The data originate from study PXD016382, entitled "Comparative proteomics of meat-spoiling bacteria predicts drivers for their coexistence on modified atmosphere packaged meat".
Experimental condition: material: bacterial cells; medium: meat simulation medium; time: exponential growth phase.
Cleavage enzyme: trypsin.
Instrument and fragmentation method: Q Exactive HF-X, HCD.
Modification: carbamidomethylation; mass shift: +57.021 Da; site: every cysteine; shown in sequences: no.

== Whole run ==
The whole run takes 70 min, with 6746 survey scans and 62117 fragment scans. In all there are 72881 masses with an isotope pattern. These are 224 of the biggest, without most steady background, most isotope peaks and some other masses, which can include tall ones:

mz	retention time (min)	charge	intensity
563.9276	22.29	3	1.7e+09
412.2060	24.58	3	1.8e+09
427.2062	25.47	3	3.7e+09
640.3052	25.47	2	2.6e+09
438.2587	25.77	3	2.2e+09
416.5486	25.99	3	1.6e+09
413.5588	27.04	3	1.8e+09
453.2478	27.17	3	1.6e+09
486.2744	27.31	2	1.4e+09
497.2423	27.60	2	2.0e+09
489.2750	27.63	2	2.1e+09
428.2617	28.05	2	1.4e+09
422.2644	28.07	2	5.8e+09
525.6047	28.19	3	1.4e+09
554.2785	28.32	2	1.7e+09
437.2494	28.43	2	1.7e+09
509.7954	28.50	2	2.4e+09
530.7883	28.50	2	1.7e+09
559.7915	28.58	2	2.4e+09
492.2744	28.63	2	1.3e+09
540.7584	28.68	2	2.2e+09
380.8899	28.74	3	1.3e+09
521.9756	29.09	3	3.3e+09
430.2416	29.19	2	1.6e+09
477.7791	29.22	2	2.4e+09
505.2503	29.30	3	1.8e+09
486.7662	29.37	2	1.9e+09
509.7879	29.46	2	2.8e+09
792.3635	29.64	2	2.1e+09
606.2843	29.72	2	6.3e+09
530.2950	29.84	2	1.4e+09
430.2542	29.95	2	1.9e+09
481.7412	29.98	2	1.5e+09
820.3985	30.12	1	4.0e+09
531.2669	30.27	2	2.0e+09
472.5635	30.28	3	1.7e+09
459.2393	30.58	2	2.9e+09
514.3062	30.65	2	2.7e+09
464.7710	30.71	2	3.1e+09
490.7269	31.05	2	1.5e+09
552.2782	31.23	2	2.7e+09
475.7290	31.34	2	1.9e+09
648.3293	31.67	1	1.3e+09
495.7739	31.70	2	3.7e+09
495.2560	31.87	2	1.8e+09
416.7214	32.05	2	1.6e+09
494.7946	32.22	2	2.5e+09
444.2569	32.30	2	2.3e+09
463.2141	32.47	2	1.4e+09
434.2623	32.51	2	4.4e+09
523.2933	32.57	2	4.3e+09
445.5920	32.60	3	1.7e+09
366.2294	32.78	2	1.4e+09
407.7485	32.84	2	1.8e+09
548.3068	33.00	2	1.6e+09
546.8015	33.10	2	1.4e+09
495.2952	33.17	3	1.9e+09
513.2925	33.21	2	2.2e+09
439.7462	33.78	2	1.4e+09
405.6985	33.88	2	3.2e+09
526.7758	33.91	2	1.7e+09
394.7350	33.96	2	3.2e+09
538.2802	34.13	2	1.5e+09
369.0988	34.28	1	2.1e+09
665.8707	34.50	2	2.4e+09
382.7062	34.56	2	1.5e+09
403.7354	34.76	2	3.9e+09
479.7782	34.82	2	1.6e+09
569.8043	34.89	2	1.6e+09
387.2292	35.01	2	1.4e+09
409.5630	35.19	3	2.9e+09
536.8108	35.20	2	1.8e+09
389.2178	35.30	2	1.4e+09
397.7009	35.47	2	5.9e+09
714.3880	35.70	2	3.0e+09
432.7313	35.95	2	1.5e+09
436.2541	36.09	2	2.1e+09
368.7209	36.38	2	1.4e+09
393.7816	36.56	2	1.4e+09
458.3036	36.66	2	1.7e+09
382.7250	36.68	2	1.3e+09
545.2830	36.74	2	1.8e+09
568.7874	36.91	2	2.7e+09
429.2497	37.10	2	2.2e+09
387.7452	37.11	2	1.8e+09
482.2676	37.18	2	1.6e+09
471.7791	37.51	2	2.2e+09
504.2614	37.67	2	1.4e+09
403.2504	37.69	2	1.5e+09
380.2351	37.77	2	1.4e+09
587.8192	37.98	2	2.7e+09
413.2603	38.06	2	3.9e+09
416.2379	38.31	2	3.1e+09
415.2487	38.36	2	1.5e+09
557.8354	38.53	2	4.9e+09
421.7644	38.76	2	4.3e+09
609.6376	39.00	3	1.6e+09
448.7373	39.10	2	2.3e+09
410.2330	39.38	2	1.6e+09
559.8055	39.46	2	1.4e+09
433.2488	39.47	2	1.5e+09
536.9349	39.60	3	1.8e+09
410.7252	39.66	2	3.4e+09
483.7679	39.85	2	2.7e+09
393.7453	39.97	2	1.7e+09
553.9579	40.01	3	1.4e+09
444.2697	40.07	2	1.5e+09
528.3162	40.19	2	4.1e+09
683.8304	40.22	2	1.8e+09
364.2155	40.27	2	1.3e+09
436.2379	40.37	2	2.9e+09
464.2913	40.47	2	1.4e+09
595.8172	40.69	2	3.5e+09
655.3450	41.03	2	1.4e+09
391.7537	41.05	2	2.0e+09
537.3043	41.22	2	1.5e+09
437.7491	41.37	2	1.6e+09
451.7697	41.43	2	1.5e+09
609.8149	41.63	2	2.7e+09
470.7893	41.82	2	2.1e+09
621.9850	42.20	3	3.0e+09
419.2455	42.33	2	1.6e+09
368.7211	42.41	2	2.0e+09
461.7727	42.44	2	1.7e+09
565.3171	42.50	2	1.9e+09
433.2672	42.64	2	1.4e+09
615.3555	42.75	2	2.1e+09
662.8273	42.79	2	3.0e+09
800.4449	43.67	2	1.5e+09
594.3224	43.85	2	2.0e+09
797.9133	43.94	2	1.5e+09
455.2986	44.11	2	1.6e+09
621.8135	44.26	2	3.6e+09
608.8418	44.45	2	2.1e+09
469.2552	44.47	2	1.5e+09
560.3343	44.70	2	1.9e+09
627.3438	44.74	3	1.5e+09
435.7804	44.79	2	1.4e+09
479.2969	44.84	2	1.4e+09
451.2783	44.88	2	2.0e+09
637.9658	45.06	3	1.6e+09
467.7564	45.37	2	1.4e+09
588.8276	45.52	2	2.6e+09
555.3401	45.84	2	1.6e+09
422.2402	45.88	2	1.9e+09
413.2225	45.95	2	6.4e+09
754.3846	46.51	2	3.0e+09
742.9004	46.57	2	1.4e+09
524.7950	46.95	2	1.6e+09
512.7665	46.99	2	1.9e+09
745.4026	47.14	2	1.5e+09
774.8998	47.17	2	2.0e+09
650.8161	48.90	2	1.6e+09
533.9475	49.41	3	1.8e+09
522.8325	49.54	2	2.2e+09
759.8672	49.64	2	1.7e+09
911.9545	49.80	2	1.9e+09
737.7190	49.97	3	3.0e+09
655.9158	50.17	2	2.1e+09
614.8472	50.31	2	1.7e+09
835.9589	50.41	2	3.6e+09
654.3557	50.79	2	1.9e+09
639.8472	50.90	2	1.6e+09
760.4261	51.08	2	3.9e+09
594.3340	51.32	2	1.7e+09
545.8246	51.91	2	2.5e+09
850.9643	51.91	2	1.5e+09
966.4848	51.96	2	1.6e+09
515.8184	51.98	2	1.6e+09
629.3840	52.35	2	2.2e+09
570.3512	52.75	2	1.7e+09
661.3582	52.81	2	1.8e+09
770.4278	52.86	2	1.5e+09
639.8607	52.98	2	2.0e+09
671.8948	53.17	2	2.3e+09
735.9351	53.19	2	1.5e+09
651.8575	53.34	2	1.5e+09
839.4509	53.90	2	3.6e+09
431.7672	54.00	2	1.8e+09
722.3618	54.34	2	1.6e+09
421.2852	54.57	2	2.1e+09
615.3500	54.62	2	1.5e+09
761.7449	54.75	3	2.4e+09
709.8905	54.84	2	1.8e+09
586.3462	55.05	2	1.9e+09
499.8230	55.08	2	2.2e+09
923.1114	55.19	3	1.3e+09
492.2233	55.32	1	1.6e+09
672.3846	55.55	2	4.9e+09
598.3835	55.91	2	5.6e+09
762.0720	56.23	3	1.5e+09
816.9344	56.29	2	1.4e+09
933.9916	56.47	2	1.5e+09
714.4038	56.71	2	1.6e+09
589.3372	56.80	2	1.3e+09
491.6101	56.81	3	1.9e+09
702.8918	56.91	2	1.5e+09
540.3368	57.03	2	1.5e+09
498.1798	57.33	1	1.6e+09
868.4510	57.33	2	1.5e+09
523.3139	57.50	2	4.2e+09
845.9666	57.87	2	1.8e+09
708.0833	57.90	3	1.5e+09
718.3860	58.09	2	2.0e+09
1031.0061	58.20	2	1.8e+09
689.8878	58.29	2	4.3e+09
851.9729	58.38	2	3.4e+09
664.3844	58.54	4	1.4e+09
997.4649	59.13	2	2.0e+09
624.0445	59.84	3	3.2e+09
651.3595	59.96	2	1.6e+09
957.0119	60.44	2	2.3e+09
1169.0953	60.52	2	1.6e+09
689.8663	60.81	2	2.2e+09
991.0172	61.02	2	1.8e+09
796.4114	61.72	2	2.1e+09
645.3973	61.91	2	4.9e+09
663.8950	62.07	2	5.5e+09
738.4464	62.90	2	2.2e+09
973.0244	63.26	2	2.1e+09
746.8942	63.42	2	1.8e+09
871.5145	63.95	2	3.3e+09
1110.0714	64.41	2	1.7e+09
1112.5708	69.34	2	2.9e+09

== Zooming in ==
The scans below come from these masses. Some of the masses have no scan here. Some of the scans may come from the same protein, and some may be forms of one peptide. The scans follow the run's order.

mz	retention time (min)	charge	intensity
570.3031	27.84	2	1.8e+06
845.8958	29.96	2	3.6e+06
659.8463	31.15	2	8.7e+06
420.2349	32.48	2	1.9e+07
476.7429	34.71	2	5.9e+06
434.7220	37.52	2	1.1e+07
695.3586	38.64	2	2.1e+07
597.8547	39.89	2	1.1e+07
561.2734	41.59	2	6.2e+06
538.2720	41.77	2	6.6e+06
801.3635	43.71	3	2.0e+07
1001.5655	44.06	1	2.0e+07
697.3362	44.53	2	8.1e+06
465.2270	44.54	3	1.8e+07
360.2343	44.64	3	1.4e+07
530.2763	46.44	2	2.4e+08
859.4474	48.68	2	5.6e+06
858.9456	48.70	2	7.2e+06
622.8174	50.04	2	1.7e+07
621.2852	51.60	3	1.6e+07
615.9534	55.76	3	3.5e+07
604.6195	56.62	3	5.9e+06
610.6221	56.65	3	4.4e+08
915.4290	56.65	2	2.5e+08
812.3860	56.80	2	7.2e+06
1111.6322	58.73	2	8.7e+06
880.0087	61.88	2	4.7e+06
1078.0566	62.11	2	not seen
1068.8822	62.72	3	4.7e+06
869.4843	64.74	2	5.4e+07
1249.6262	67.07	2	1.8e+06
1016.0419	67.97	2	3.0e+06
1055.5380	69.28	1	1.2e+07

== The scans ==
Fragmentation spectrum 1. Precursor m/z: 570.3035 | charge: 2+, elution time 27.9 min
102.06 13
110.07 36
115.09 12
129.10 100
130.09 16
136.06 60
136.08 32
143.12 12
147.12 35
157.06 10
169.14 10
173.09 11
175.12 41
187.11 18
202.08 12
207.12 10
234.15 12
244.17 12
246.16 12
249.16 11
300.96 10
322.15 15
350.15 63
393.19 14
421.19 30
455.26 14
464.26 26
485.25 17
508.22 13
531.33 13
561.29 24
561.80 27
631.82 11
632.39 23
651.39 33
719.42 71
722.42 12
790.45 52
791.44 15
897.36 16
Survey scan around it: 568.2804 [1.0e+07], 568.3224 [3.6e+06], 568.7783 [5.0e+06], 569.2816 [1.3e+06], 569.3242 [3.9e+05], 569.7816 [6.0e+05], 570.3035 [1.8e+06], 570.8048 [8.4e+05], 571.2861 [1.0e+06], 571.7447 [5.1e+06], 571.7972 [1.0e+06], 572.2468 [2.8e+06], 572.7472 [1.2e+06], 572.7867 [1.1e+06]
First choice: (pyro)-ETHASTATIAR (confidence 0.70)
Protein: Transcriptional regulator (CKN69_04690, A0A5F0MVG4), if the peptide is right
Matched peaks:
102.06,imm. E
110.07,imm. H
173.09,int TA
175.12,y1
246.16,y2
322.15,a3
350.15,b3
393.19,a4
421.19,b4
455.26,y9-H2O 2+
464.26,y9 2+
508.22,b5
531.33,y5
719.42,y7
790.45,y8

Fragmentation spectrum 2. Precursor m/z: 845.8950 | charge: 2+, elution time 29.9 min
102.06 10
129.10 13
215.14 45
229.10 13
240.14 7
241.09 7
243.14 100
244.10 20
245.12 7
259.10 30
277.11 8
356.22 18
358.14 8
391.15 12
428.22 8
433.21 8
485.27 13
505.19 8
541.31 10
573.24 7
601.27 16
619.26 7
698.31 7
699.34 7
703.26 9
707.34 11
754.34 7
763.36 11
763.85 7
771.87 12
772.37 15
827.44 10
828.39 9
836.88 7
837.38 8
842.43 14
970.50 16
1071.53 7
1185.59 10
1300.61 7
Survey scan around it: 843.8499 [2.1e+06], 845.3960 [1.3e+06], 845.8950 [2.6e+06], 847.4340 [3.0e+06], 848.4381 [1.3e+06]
First choice: IELEKNDQTNNNEE as its M+1 isotope (confidence 0.99)
Protein: Transcriptional regulator (CKN69_04690, A0A5F0MVG4)
Matched peaks:
102.06,imm. E
215.14,a2
229.10,int NN
243.14,b2
244.10,int DQ
259.10,y2-H2O
277.11,y2
356.22,b3
358.14,int NDQ
391.15,y3
485.27,b4
505.19,y4
703.26,y6-NH3
707.34,b12 2+
763.36,b13-NH3 2+
771.87,b13 2+
772.37,b13 2+ isotope
836.88,p-NH3 2+
837.38,p-NH3 2+ isotope
842.43,b7
970.50,b8
1071.53,b9
1185.59,b10

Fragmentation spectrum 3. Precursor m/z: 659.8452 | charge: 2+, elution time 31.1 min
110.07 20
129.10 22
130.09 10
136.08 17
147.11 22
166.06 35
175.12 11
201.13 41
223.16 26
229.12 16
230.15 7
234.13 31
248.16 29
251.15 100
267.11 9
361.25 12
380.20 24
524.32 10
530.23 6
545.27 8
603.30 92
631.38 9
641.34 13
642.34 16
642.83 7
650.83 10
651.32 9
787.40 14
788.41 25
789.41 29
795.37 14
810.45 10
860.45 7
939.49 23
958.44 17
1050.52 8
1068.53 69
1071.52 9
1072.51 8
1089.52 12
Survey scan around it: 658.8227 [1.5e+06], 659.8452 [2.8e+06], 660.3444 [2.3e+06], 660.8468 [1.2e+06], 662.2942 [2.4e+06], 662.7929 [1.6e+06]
First choice: LHEETNAYLTK (confidence 0.99)
Protein: Universal stress protein (MX635_02815, A0AAW8RCI8)
Matched peaks:
110.07,imm. H
129.10,y1-H2O
130.09,y1-NH3
136.08,imm. Y
147.11,y1
223.16,a2
230.15,y2-H2O
248.16,y2
251.15,b2
267.11,int HE
361.25,y3
380.20,b3
524.32,y4
603.30,y10 2+
650.83,p-H2O 2+
651.32,p-NH3 2+
795.37,b7
810.45,y7
939.49,y8
958.44,b8
1050.52,y9-H2O
1068.53,y9
1071.52,b9

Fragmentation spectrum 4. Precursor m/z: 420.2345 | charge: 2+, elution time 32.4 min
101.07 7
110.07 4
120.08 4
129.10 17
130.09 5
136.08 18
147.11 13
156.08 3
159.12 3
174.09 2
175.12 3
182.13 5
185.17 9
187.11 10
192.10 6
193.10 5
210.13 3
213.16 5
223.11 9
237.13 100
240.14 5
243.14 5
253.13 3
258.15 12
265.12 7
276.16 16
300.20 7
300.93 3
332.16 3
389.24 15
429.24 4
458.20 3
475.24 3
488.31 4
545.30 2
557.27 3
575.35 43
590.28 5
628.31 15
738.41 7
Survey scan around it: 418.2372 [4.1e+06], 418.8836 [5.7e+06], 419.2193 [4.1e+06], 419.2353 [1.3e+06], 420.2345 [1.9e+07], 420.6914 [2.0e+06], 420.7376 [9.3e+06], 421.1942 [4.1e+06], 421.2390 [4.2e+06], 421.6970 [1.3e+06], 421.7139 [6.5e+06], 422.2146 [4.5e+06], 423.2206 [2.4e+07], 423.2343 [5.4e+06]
First choice: TYSVIEK (confidence 0.99)
Protein: Transcriptional regulator (CKN69_04690, A0A5F0MVG4)
Matched peaks:
129.10,y1-H2O
130.09,y1-NH3
136.08,imm. Y
147.11,y1
159.12,int SV-CO
185.17,int VI-CO
187.11,int SV
213.16,int VI
237.13,a2
243.14,int IE
258.15,y2-H2O
265.12,b2
276.16,y2
300.20,int SVI
389.24,y3
429.24,int SVIE
488.31,y4
575.35,y5
738.41,y6

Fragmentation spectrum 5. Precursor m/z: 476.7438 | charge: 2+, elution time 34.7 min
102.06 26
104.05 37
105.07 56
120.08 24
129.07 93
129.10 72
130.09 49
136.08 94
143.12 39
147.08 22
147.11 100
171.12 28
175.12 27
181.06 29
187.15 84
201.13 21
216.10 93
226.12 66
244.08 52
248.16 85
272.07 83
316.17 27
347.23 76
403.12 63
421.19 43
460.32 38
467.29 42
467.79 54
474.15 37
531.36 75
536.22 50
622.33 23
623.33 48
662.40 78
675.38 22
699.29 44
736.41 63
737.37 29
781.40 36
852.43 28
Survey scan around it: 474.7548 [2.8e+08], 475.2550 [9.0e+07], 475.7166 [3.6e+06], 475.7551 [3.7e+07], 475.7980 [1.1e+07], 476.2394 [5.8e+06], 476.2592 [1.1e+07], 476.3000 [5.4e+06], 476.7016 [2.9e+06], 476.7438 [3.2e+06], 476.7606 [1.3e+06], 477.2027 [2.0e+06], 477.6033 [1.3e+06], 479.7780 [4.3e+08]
First choice: ECMAIVTK as its M+1 isotope (confidence 0.99)
Protein: Diacylglycerol glucosyltransferase (CKN69_12855, A0A5F0MDF2)
Matched peaks:
102.06,a1
104.05,imm. M
129.10,y1-H2O
130.09,y1-NH3
147.11,y1
248.16,y2
272.07,b2-H2O
316.17,int MAI
347.23,y3
403.12,b3-H2O
460.32,y4
474.15,b4-H2O
531.36,y5
662.40,y6

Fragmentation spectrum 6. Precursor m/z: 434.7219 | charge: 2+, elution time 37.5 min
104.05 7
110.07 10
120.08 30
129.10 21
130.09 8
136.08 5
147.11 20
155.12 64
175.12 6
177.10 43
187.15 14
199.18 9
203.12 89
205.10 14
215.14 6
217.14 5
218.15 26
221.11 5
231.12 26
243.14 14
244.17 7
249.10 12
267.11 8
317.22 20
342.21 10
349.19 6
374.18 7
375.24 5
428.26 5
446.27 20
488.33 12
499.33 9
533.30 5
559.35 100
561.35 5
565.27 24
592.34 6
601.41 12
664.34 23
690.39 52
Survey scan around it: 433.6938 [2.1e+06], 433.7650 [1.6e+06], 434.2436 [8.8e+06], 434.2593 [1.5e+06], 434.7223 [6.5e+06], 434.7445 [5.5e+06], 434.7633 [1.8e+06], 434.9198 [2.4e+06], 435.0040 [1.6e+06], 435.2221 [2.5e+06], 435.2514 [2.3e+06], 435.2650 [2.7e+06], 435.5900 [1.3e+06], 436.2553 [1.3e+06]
First choice: GFVSEMAK (confidence 0.99)
Protein: Diacylglycerol glucosyltransferase (CKN69_12855, A0A5F0MDF2)
Matched peaks:
104.05,imm. M
120.08,imm. F
129.10,y1-H2O
130.09,y1-NH3
147.11,y1
177.10,a2
205.10,b2
218.15,y2
349.19,y3
565.27,y5
664.34,y6

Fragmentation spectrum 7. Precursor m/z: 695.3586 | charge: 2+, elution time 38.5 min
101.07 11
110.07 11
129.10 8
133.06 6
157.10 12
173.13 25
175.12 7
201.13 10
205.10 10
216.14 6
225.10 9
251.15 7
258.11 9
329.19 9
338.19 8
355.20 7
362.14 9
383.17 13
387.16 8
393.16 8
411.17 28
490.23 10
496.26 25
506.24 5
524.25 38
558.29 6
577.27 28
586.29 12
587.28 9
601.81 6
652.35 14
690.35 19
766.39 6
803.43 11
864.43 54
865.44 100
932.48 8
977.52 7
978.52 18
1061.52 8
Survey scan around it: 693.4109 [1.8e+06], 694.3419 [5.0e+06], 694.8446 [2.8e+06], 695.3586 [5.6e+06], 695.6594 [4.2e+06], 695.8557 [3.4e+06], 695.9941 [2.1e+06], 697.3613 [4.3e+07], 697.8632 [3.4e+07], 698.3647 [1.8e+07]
First choice: SIQEEIISKN(deam)GGN (confidence 0.95)
Protein: Elongation factor G (fusA, A0A2R7ZU98)
Matched peaks:
101.07,imm. Q
133.06,y1
173.13,a2
201.13,b2
329.19,b3
362.14,y4
387.16,int QEE
490.23,y5
577.27,y6
586.29,y11-H2O 2+
587.28,b5
690.35,y7
803.43,y8
932.48,y9
1061.52,y10

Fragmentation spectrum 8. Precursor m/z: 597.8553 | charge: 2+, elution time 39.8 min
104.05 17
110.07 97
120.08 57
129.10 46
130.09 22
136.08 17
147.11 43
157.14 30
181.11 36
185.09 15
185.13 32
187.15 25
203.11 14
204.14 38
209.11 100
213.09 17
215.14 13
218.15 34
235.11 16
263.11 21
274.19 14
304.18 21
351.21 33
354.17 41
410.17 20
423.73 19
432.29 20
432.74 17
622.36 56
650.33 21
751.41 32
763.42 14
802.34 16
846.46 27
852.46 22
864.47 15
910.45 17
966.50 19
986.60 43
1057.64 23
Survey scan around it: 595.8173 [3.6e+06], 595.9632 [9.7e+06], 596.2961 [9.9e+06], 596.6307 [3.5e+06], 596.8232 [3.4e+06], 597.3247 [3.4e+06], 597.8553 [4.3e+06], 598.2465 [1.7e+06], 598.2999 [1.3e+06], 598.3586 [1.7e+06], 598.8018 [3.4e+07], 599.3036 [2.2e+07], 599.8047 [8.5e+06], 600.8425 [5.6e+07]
First choice: HALQEAITLAK (confidence 0.99)
Protein: Universal stress protein (MX635_02815, A0AAW8RCI8)
Matched peaks:
110.07,imm. H
129.10,y1-H2O
130.09,y1-NH3
147.11,y1
157.14,int AL-CO
181.11,a2
185.13,int AL
187.15,int IT-CO
209.11,b2
215.14,int IT
218.15,y2
304.18,b3-H2O
423.73,b8-H2O 2+
432.29,y4
432.74,b8 2+
650.33,b6
763.42,b7
846.46,b8-H2O
864.47,b8
986.60,y9
1057.64,y10
Apparently also in the isolation window: ETNTEGTLFGK, charge 2, m/z 598.80; its peaks: y2 204.14, y3 351.21, y6 622.36, y7 751.41, y8 852.46, y9 966.50

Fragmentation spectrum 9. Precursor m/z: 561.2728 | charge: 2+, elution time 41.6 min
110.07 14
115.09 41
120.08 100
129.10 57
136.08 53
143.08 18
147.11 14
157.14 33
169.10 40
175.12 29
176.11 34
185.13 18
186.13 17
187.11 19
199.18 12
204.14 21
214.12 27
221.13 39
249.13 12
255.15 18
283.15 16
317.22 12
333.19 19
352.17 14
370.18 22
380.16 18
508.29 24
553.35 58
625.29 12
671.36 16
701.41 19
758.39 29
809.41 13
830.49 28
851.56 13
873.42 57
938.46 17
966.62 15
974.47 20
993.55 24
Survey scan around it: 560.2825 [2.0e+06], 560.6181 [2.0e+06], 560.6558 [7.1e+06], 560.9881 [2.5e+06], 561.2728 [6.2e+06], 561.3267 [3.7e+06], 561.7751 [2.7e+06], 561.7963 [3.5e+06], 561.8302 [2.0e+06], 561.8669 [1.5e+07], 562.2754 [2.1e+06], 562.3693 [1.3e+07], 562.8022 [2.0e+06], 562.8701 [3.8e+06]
First choice: FTDSYGYIR (confidence 0.99)
Protein: Diacylglycerol glucosyltransferase (CKN69_12855, A0A5F0MDF2)
Matched peaks:
120.08,imm. F
136.08,imm. Y
175.12,y1
221.13,a2
249.13,b2
508.29,y4
671.36,y5
758.39,y6
873.42,y7
974.47,y8

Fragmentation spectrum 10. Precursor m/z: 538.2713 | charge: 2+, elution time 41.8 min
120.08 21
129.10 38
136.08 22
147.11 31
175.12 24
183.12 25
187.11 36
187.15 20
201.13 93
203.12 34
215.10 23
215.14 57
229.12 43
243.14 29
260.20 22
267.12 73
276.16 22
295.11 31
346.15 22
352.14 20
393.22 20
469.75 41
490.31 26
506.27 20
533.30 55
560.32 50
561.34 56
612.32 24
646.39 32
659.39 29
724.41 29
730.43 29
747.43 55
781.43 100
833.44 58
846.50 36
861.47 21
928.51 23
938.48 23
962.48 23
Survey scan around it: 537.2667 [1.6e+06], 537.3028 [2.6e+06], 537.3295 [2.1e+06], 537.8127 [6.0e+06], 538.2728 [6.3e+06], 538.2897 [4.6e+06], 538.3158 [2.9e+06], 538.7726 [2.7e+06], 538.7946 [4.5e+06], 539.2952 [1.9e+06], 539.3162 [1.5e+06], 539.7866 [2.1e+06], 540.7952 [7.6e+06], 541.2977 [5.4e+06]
First choice: M(ox)FGYATTLR (confidence 0.99)
Protein: Elongation factor G (fusA, A0A2R7ZU98)
Matched peaks:
120.08,imm. F
136.08,imm. Y
175.12,y1
267.12,a2
295.11,b2
352.14,b3
490.31,y4
506.27,p-CH4SO 2+
561.34,y5
724.41,y6
781.43,y7
928.51,y8

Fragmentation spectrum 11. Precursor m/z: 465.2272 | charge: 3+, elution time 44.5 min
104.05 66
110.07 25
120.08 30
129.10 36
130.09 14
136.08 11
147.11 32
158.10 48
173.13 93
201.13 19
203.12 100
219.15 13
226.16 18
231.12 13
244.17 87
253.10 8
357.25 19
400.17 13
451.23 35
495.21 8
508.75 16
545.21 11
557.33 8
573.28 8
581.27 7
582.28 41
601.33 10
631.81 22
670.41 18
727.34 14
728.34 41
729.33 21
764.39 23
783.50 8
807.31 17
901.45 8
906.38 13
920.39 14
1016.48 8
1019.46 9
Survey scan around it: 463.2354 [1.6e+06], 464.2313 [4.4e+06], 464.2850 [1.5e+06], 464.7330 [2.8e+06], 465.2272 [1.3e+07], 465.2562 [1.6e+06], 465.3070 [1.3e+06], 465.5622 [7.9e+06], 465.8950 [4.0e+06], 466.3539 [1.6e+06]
First choice: MVFDHYEDLPK (confidence 0.99)
Protein: Elongation factor G (fusA, A0A2R7ZU98)
Matched peaks:
104.05,imm. M
110.07,imm. H
120.08,imm. F
129.10,y1-H2O
130.09,y1-NH3
136.08,imm. Y
147.11,y1
203.12,a2
226.16,y2-H2O
231.12,b2
244.17,y2
253.10,int DH
357.25,y3
400.17,int FDH
451.23,y7 2+
508.75,y8 2+
545.21,int DHYE
573.28,y9-H2O 2+
582.28,y9 2+
601.33,y5
631.81,y10 2+
764.39,y6
901.45,y7
1016.48,y8

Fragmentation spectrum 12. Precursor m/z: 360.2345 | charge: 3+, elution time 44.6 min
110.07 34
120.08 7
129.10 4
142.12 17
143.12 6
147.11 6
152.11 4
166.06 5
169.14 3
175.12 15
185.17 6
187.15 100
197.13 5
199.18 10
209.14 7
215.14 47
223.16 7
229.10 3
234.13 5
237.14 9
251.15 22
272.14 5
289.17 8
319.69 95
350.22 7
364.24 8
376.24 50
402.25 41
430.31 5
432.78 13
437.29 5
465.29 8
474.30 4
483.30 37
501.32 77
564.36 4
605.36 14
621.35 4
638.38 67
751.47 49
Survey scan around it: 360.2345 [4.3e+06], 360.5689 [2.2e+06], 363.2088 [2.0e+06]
First choice: ITILHVINR (confidence 0.99)
Protein: Universal stress protein (MX635_02815, A0AAW8RCI8)
Matched peaks:
110.07,imm. H
175.12,y1
187.15,a2
197.13,b2-H2O
209.14,int HV-CO
215.14,b2
223.16,int LH-CO
237.14,int HV
251.15,int LH
272.14,y2-NH3
289.17,y2
319.69,y5 2+
350.22,int LHV
364.24,int ILH
376.24,y6 2+
402.25,y3
432.78,y7 2+
465.29,int TILH
474.30,y8-H2O 2+
483.30,y8 2+
501.32,y4
621.35,y5-NH3
638.38,y5
751.47,y6

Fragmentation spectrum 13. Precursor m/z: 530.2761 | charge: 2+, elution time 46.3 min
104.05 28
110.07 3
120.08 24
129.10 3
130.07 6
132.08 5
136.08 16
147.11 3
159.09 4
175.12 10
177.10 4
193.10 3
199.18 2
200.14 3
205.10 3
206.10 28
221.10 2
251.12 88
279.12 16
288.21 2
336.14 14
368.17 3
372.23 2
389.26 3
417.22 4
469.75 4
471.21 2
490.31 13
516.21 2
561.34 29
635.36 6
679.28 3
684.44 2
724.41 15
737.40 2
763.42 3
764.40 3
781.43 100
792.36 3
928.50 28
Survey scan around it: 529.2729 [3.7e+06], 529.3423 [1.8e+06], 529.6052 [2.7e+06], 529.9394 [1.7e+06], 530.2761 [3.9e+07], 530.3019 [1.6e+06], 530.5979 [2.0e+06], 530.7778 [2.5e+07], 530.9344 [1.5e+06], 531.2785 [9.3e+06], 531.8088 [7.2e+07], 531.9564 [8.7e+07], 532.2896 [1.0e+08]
Relative to scan 10, this peptide measures about 15.99 Da lighter. Recurring here: scan 10's y1, y4, y5, y6, y7 and y8. Shifted by that mass: that scan's b2 to 279.12, b3 to 336.14.
First choice: MFGYATTLR (confidence 0.99)
Protein: Elongation factor G (fusA, A0A2R7ZU98)
Matched peaks:
104.05,imm. M
120.08,imm. F
136.08,imm. Y
175.12,y1
177.10,int FG-CO
193.10,int GY-CO
205.10,int FG
221.10,int GY
251.12,a2
279.12,b2
288.21,y2
336.14,b3
368.17,int FGY
372.23,y3-NH3
389.26,y3
490.31,y4
561.34,y5
724.41,y6
763.42,y7-H2O
764.40,y7-NH3
781.43,y7
928.50,y8

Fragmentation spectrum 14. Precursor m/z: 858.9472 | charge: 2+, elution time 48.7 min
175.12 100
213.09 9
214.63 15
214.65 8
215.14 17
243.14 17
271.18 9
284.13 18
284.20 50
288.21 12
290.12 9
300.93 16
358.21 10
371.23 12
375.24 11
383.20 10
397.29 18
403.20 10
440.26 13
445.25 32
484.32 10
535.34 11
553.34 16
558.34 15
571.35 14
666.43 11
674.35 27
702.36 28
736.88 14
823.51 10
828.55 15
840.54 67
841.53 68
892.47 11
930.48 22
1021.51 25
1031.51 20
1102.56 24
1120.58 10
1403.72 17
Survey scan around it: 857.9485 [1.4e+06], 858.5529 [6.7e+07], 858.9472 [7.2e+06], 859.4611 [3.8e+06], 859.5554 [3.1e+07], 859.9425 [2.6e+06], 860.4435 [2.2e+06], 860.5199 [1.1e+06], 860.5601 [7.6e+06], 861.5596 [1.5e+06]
First choice: EIAPDAVETTVDLESK (confidence 0.80)
Protein: Universal stress protein (MX635_02815, A0AAW8RCI8), if the peptide is right
Matched peaks:
215.14,a2
243.14,b2
702.36,y13 2+
892.47,y8
1021.51,y9
1102.56,y10-H2O
1120.58,y10
1403.72,y13

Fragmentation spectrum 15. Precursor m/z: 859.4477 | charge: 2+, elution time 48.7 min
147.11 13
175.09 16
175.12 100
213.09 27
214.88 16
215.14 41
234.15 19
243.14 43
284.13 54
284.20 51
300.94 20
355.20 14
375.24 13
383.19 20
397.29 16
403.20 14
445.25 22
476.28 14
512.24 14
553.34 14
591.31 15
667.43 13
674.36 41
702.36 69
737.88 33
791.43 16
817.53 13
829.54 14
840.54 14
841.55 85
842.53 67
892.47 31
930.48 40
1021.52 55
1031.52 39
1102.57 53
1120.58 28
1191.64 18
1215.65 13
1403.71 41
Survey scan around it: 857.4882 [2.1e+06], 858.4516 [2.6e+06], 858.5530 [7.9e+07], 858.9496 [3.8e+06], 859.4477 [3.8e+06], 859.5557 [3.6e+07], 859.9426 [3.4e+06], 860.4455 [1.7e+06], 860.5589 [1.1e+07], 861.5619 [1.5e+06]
First choice: EIAPDAVETTVDLESK as its M+1 isotope (confidence 0.99)
Protein: Universal stress protein (MX635_02815, A0AAW8RCI8)
Matched peaks:
147.11,y1
215.14,a2
234.15,y2
243.14,b2
284.13,int APD
383.19,int PDAV
476.28,y4
512.24,int PDAVE
591.31,y5
702.36,y13 2+
737.88,y14 2+
791.43,y7
892.47,y8
1021.52,y9
1120.58,y10
1191.64,y11
1403.71,y13

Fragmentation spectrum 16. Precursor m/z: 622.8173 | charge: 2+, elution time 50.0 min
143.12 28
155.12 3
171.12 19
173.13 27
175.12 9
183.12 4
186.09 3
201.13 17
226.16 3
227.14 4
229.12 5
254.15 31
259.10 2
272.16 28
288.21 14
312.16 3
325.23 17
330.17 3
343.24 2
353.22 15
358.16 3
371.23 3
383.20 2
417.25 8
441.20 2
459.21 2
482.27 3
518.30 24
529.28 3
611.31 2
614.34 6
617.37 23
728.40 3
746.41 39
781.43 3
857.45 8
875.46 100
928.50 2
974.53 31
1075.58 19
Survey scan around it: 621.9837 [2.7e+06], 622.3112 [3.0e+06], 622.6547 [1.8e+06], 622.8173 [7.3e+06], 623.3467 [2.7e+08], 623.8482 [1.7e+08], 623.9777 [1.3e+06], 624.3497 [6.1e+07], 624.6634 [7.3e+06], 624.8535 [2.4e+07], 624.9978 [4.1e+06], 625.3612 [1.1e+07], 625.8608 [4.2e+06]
Against scan 13, this peptide measures about 185.08 Da heavier. The peaks in common include scan 13's y1, y2, y7 and y8.
First choice: ANMFGYATTLR (confidence 0.65)
Protein: Elongation factor G (fusA, A0A2R7ZU98), if the peptide is right
Matched peaks:
175.12,y1
186.09,b2
288.21,y2
781.43,y7
928.50,y8

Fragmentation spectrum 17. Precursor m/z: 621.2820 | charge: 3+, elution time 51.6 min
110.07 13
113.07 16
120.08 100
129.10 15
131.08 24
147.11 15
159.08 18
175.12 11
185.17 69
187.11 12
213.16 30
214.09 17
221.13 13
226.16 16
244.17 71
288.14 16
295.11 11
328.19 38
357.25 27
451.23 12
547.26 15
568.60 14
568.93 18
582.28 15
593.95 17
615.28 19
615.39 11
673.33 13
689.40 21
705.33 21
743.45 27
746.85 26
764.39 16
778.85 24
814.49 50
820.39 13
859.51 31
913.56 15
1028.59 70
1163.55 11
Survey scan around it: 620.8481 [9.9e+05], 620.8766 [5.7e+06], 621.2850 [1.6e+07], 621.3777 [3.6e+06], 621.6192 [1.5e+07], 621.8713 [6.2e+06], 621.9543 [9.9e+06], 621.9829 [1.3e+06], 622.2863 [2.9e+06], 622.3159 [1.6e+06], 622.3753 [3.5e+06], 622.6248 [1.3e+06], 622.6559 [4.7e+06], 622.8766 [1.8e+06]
Compared with scan 11, this peptide measures about 468.16 Da heavier. Recurring here: that scan's y1, y2, y3, y6, y7 2+ and y9 2+.
First choice: GTFM(ox)M(ox)VFDHYEDLPK (confidence 0.99)
Protein: Elongation factor G (fusA, A0A2R7ZU98)
Matched peaks:
110.07,imm. H
120.08,imm. F
129.10,y1-H2O
131.08,a2
147.11,y1
159.08,b2
226.16,y2-H2O
244.17,y2
288.14,b3-H2O
295.11,int FM(ox)
357.25,y3
451.23,y7 2+
568.60,y13 3+
568.93,y13 3+ isotope
582.28,y9 2+
615.28,p-H2O 3+
673.33,y11-CH4SO 2+
705.33,y11 2+
746.85,y12-CH4SO 2+
764.39,y6
778.85,y12 2+
1163.55,y9
Apparently also in the isolation window: LVDVAQDVIIR, charge 2, m/z 620.88; its peaks: y1 175.12, b2 213.16, b3 328.19, y5 615.39, y6 743.45, y7 814.49, y8 913.56, y9 1028.59

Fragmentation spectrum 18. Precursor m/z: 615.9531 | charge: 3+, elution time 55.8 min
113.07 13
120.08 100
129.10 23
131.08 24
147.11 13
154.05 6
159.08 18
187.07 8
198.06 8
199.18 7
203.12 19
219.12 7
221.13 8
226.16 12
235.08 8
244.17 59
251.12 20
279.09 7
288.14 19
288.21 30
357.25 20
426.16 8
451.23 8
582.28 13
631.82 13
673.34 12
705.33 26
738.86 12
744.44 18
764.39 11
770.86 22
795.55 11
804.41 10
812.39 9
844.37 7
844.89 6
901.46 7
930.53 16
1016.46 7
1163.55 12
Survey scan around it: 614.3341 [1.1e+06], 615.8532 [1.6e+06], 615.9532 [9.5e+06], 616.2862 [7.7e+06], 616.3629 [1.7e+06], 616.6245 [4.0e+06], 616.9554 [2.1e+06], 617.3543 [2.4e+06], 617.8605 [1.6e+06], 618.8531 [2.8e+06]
Against scan 17, this peptide measures about 15.99 Da lighter. The peaks in common include scan 17's y1, y2, y3, y6, y7 2+, y9, y9 2+ and y11 2+. Shifted by that mass, divided by the ion's charge: that scan's y12 2+ to 770.86.
First choice: GTFMM(ox)VFDHYEDLPK (confidence 0.95) / GTFM(ox)MVFDHYEDLPK (confidence 0.05)
Protein: Elongation factor G (fusA, A0A2R7ZU98)
Matched peaks for the leading candidate:
120.08,imm. F
129.10,y1-H2O
131.08,a2
147.11,y1
159.08,b2
226.16,y2-H2O
244.17,y2
279.09,int MM(ox)
288.14,b3-H2O
357.25,y3
426.16,int FMM(ox)
451.23,y7 2+
582.28,y9 2+
631.82,y10 2+
673.34,y11-CH4SO 2+
705.33,y11 2+
738.86,y12-CH4SO 2+
764.39,y6
770.86,y12 2+
901.46,y7
1163.55,y9

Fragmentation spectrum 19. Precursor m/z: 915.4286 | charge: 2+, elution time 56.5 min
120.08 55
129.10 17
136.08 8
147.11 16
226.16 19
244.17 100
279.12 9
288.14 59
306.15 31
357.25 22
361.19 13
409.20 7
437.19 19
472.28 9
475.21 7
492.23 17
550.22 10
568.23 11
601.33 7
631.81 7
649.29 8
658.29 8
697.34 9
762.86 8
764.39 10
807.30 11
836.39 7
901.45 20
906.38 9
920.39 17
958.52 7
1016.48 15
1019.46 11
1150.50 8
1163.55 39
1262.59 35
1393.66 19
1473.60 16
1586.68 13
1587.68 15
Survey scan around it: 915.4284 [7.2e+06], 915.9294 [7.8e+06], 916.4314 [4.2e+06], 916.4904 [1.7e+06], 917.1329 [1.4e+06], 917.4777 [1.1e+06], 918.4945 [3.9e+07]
Compared with scan 18, the neutral mass is about 15.99 Da lighter. The peaks in common include that scan's y1, y2, y3, y6, y7, y9 and y10 2+. Moved by the same mass, divided by the ion's charge: scan 18's y11 2+ to 697.34, y12 2+ to 762.86.
First choice: GTFMMVFDHYEDLPK (confidence 0.99)
Protein: Elongation factor G (fusA, A0A2R7ZU98)
Matched peaks:
120.08,imm. F
129.10,y1-H2O
136.08,imm. Y
147.11,y1
226.16,y2-H2O
244.17,y2
279.12,int FM
288.14,b3-H2O
306.15,b3
357.25,y3
409.20,a4
437.19,b4
472.28,y4
550.22,b5-H2O
568.23,b5
601.33,y5
631.81,y10 2+
649.29,b6-H2O
697.34,y11 2+
762.86,y12 2+
764.39,y6
836.39,y13 2+
901.45,y7
1016.48,y8
1163.55,y9
1393.66,y11
1473.60,b12
1586.68,b13
1587.68,b13 isotope

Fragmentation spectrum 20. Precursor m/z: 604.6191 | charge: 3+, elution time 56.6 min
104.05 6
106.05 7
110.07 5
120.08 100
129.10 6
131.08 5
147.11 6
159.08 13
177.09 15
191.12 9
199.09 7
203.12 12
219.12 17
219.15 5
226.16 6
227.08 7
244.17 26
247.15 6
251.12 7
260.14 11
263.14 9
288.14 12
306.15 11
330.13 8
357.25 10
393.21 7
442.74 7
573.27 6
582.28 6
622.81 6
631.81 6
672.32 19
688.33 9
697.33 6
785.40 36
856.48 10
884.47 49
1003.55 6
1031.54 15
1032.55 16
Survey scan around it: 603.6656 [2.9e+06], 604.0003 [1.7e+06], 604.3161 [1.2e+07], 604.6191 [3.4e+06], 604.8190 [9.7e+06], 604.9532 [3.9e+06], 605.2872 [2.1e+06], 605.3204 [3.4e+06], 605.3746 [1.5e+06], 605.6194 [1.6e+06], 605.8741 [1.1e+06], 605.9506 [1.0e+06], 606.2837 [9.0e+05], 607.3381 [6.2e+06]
First choice: none found

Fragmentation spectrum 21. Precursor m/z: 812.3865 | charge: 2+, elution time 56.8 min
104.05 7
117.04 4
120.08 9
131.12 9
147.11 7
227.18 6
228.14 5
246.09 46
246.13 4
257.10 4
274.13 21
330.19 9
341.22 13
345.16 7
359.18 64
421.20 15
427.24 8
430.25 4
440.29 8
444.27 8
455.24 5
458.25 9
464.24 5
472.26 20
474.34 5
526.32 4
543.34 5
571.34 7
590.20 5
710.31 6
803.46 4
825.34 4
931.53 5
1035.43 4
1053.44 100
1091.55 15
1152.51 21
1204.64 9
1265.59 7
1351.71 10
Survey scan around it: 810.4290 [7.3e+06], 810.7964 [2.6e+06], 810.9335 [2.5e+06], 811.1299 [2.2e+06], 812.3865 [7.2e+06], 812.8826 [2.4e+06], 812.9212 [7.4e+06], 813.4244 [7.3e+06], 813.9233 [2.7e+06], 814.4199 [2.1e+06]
First choice: MNLLVPMDMDETSK (confidence 0.99)
Protein: Universal stress protein (MX635_02815, A0AAW8RCI8)
Matched peaks:
104.05,imm. M
147.11,y1
227.18,int LL
228.14,int NL
246.09,b2
341.22,int NLL
359.18,b3
440.29,int NLLV
444.27,a4
455.24,b4-NH3
464.24,y4
472.26,b4
543.34,a5
571.34,b5
590.20,int PMDMD
710.31,y6
825.34,y7
1035.43,y9-H2O
1053.44,y9
1152.51,y10
1265.59,y11
Apparently also in the isolation window: LCFLCQDDVTLIK, charge 2, m/z 812.92; its peaks: b2 274.13, b3 421.20, y4 474.34, y7 803.46, y8 931.53, y9 1091.55, y10 1204.64, y11 1351.71

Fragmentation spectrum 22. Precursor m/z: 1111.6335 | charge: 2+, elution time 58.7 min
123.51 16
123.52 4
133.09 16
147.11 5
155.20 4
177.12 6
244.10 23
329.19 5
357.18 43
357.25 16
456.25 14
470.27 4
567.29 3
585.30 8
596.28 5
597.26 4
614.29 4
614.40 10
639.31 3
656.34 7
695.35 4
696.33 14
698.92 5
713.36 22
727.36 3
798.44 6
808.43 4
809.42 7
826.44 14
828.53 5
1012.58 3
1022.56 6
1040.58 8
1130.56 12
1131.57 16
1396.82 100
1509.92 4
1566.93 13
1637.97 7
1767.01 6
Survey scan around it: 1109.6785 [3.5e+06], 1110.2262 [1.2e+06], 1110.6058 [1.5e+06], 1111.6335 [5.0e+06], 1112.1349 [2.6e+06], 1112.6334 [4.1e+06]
First choice: NELVEAGIPQETITISGIPIK (confidence 0.99)
Protein: Diacylglycerol glucosyltransferase (CKN69_12855, A0A5F0MDF2)
Matched peaks:
147.11,y1
244.10,b2
329.19,a3
357.18,b3
357.25,y3
456.25,b4
567.29,b5-H2O
585.30,b5
614.40,y6
639.31,b6-NH3
656.34,b6
695.35,b7-H2O
696.33,b7-NH3
698.92,y13 2+
713.36,b7
798.44,a8
808.43,b8-H2O
809.42,b8-NH3
826.44,b8
828.53,y8
1396.82,y13
1509.92,y14
1566.93,y15
1637.97,y16
1767.01,y17

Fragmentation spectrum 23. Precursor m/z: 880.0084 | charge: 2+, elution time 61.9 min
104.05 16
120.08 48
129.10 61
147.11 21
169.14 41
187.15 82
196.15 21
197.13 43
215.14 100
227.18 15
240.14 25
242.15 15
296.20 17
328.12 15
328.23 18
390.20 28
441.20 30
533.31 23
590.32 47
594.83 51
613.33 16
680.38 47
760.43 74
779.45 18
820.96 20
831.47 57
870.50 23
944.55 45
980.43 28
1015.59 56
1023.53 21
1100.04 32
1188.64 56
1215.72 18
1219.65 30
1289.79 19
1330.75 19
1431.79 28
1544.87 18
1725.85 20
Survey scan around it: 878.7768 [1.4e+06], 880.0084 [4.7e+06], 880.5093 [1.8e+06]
First choice: TIITDSLALAGISINEK (confidence 0.99)
Protein: Diacylglycerol glucosyltransferase (CKN69_12855, A0A5F0MDF2)
Matched peaks:
129.10,y1-H2O
147.11,y1
187.15,a2
197.13,b2-H2O
215.14,b2
227.18,int II
242.15,int LAG
328.23,b3
390.20,y3
590.32,y5
613.33,b6-H2O
760.43,y7
820.96,y16-NH3 2+
831.47,y8
944.55,y9
1015.59,y10
1215.72,y12
1330.75,y13
1431.79,y14
1544.87,y15

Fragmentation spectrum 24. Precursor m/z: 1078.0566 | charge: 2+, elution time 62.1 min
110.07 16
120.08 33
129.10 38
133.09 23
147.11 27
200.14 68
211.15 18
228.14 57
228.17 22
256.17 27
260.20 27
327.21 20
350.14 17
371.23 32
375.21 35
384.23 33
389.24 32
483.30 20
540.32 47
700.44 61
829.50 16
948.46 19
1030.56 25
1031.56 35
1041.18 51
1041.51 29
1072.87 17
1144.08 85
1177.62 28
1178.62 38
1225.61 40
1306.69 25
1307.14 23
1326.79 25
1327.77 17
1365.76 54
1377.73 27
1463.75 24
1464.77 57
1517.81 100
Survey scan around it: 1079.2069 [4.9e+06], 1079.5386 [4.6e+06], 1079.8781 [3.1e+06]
First choice: NLFDSLSAQ(deam)FSDQPTIEIK as its M+1 isotope (confidence 0.60) / NLFDSLSAQFSDQPTIEIK as its M+2 isotope (confidence 0.20) / NLFDSLSAQFSDQ(deam)PTIEIK as its M+1 isotope (confidence 0.10)
Protein: Diacylglycerol glucosyltransferase (CKN69_12855, A0A5F0MDF2)
Matched peaks for the leading candidate:
120.08,imm. F
129.10,y1-H2O
147.11,y1
200.14,a2
228.14,b2
260.20,y2
350.14,int FDS
371.23,y3-H2O
375.21,b3
389.24,y3
700.44,y6
1030.56,y9
1031.56,y9 isotope
1177.62,y10
1178.62,y10 isotope

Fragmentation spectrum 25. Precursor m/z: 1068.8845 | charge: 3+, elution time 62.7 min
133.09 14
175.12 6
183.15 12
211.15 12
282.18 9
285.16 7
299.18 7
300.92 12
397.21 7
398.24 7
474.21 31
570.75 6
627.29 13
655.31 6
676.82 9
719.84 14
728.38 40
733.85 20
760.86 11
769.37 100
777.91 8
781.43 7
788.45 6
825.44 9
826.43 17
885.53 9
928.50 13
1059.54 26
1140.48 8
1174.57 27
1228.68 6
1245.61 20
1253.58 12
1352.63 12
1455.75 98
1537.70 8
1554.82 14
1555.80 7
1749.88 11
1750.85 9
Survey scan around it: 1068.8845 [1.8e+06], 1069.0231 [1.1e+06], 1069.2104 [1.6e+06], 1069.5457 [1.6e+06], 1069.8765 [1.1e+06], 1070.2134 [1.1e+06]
Against scan 13, this peptide measures about 2145.09 Da heavier. Recurring here: that scan's y1, y7 and y8.
First choice: VEGMEAHGNSQIVNAIVPLAN(deam)MFGYATTLR (confidence 0.90)
Protein: Elongation factor G (fusA, A0A2R7ZU98)
Matched peaks:
175.12,y1
183.15,int PL-CO
211.15,int PL
282.18,int PLA
285.16,int VNA
299.18,int NAI
397.21,int PLAN(deam)
398.24,int IVNA
570.75,b11 2+
627.29,b12 2+
676.82,b13 2+
728.38,y13 2+
733.85,b14 2+
760.86,b15-NH3 2+
769.37,b15 2+
777.91,y14 2+
781.43,y7
825.44,y15-H2O 2+
928.50,y8
1059.54,y9
1140.48,b11
1174.57,y10
1245.61,y11
1253.58,b12
1352.63,b13
1455.75,y13
1537.70,b15
1554.82,y14
1749.88,b17

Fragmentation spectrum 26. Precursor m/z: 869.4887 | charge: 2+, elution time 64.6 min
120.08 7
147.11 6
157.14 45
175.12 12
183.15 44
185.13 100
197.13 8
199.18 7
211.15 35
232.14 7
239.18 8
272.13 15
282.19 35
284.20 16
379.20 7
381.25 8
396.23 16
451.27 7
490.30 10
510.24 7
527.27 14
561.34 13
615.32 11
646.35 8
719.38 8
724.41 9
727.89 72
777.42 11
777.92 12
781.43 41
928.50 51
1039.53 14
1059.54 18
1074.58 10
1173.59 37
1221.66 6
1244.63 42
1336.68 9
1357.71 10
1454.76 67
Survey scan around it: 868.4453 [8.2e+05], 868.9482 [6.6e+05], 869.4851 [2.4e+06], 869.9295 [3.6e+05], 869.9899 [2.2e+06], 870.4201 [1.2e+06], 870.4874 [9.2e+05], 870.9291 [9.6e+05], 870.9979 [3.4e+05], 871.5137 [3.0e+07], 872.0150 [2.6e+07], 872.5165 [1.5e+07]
Against scan 13, this peptide measures about 678.43 Da heavier. Recurring here: that scan's y1, y4, y5, y6, y7 and y8.
First choice: AIVPLANMFGYATTLR (confidence 0.99)
Protein: Elongation factor G (fusA, A0A2R7ZU98)
Matched peaks:
120.08,imm. F
157.14,a2
175.12,y1
183.15,int PL-CO
185.13,b2
197.13,int VP
211.15,int PL
282.19,int PLA
284.20,b3
381.25,b4
396.23,int PLAN
490.30,y4
527.27,int PLANM
561.34,y5
719.38,y13-NH3 2+
724.41,y6
727.89,y13 2+
777.42,y14 2+
777.92,y14 2+ isotope
781.43,y7
928.50,y8
1059.54,y9
1173.59,y10
1244.63,y11
1357.71,y12
1454.76,y13

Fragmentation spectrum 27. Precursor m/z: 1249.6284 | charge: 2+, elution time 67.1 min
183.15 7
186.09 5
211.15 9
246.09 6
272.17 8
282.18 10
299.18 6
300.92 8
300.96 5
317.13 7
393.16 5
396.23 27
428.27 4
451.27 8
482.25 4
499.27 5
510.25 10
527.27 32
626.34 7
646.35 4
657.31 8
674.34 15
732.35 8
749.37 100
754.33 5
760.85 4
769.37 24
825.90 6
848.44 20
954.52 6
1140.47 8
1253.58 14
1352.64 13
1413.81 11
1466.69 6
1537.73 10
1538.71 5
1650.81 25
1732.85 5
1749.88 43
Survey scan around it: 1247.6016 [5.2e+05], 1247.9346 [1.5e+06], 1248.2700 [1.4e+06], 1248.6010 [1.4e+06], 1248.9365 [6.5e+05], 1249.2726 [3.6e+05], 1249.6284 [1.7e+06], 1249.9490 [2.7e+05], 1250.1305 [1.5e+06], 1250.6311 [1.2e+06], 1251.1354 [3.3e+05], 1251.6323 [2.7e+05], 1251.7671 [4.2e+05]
Relative to scan 25, this peptide measures about 706.39 Da lighter. Recurring here: scan 25's b12, b13, b15, b15 2+ and b17. Moved by the same mass: scan 25's y13 to 749.37 (y7 here), y14 to 848.44 (y8 here).
First choice: VEGMEAHGNSQIVNAIVPLANMFG (confidence 0.90)
Protein: Elongation factor G (fusA, A0A2R7ZU98)
Matched peaks:
183.15,int PL-CO
186.09,int NA
211.15,int PL
246.09,int NM
282.18,int PLA
299.18,int NAI
317.13,int ANM
393.16,int NMF
396.23,int PLAN
527.27,int PLANM
674.34,int PLANMF
732.35,y7-NH3
749.37,y7
754.33,b7
760.85,b15-NH3 2+
769.37,b15 2+
825.90,b16 2+
848.44,y8
1253.58,b12
1352.64,b13
1466.69,b14
1537.73,b15
1650.81,b16
1732.85,b17-NH3
1749.88,b17

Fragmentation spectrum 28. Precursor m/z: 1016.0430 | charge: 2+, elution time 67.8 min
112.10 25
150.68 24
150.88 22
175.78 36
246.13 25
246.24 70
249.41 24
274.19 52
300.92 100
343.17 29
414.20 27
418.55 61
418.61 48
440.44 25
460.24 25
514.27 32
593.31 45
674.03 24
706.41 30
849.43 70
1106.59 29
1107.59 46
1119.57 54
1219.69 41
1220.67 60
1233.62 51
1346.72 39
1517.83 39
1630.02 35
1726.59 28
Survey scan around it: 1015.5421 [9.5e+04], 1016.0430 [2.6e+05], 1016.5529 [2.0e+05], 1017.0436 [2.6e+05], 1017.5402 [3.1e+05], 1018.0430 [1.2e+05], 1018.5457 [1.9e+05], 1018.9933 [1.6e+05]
First choice: none found

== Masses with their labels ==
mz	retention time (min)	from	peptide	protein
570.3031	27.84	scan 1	(pyro)-ETHASTATIAR (uncertain)	Transcriptional regulator (A0A5F0MVG4), if the peptide is right
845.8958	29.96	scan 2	IELEKNDQTNNNEE as its M+1 isotope	Transcriptional regulator (A0A5F0MVG4)
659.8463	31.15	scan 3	LHEETNAYLTK	Universal stress protein (A0AAW8RCI8)
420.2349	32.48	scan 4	TYSVIEK	Transcriptional regulator (A0A5F0MVG4)
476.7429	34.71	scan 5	ECMAIVTK as its M+1 isotope	Diacylglycerol glucosyltransferase (A0A5F0MDF2)
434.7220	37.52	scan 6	GFVSEMAK	Diacylglycerol glucosyltransferase (A0A5F0MDF2)
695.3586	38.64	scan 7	SIQEEIISKN(deam)GGN	fusA
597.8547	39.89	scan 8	HALQEAITLAK	Universal stress protein (A0AAW8RCI8)
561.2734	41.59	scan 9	FTDSYGYIR	Diacylglycerol glucosyltransferase (A0A5F0MDF2)
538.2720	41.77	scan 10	M(ox)FGYATTLR	fusA
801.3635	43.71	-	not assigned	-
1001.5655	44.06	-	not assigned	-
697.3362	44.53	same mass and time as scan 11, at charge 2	MVFDHYEDLPK	fusA
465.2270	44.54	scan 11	MVFDHYEDLPK	fusA
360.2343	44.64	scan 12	ITILHVINR	Universal stress protein (A0AAW8RCI8)
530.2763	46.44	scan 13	MFGYATTLR	fusA
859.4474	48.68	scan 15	EIAPDAVETTVDLESK as its M+1 isotope	Universal stress protein (A0AAW8RCI8)
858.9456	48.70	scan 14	EIAPDAVETTVDLESK (uncertain)	Universal stress protein (A0AAW8RCI8), if the peptide is right
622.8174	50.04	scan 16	ANMFGYATTLR (uncertain)	fusA, if the peptide is right
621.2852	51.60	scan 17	GTFM(ox)M(ox)VFDHYEDLPK	fusA
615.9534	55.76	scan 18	GTFMM(ox)VFDHYEDLPK (site uncertain)	fusA
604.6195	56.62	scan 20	not assigned	-
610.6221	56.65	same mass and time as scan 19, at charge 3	GTFMMVFDHYEDLPK	fusA
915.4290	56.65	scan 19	GTFMMVFDHYEDLPK	fusA
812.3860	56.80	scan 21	MNLLVPMDMDETSK	Universal stress protein (A0AAW8RCI8)
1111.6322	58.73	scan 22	NELVEAGIPQETITISGIPIK	Diacylglycerol glucosyltransferase (A0A5F0MDF2)
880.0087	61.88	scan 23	TIITDSLALAGISINEK	Diacylglycerol glucosyltransferase (A0A5F0MDF2)
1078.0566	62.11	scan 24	NLFDSLSAQ(deam)FSDQPTIEIK as its M+1 isotope (uncertain)	Diacylglycerol glucosyltransferase (A0A5F0MDF2)
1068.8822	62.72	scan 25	VEGMEAHGNSQIVNAIVPLAN(deam)MFGYATTLR	fusA
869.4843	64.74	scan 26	AIVPLANMFGYATTLR	fusA
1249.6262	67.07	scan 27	VEGMEAHGNSQIVNAIVPLANMFG	fusA
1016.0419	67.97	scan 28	not assigned	-
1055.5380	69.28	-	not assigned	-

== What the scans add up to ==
- Scans 2 and 4: 2 peptides of Transcriptional regulator (CKN69_04690, A0A5F0MVG4). These scans cover residues 58-64 and 94-107 of its 107 residues. Scan 1 may belong here too.
- Scans 3, 8, 12, 15 and 21: 5 peptides of Universal stress protein (MX635_02815, A0AAW8RCI8). These scans cover residues 1-25 and 33-68 of its 139 residues. Scan 14 may belong here too.
- Scans 5, 6, 9, 22, 23 and 24: 6 peptides of Diacylglycerol glucosyltransferase (CKN69_12855, A0A5F0MDF2). These scans cover residues 92-100, 165-185, 245-271, 318-325 and 362-378 of its 380 residues.
- Scans 7, 10, 11, 13, 17, 18, 19, 25, 26 and 27: 7 peptides of Elongation factor G (fusA, A0A2R7ZU98). These scans cover residues 630-659 and 666-693 of its 693 residues. Scan 16 may belong here too.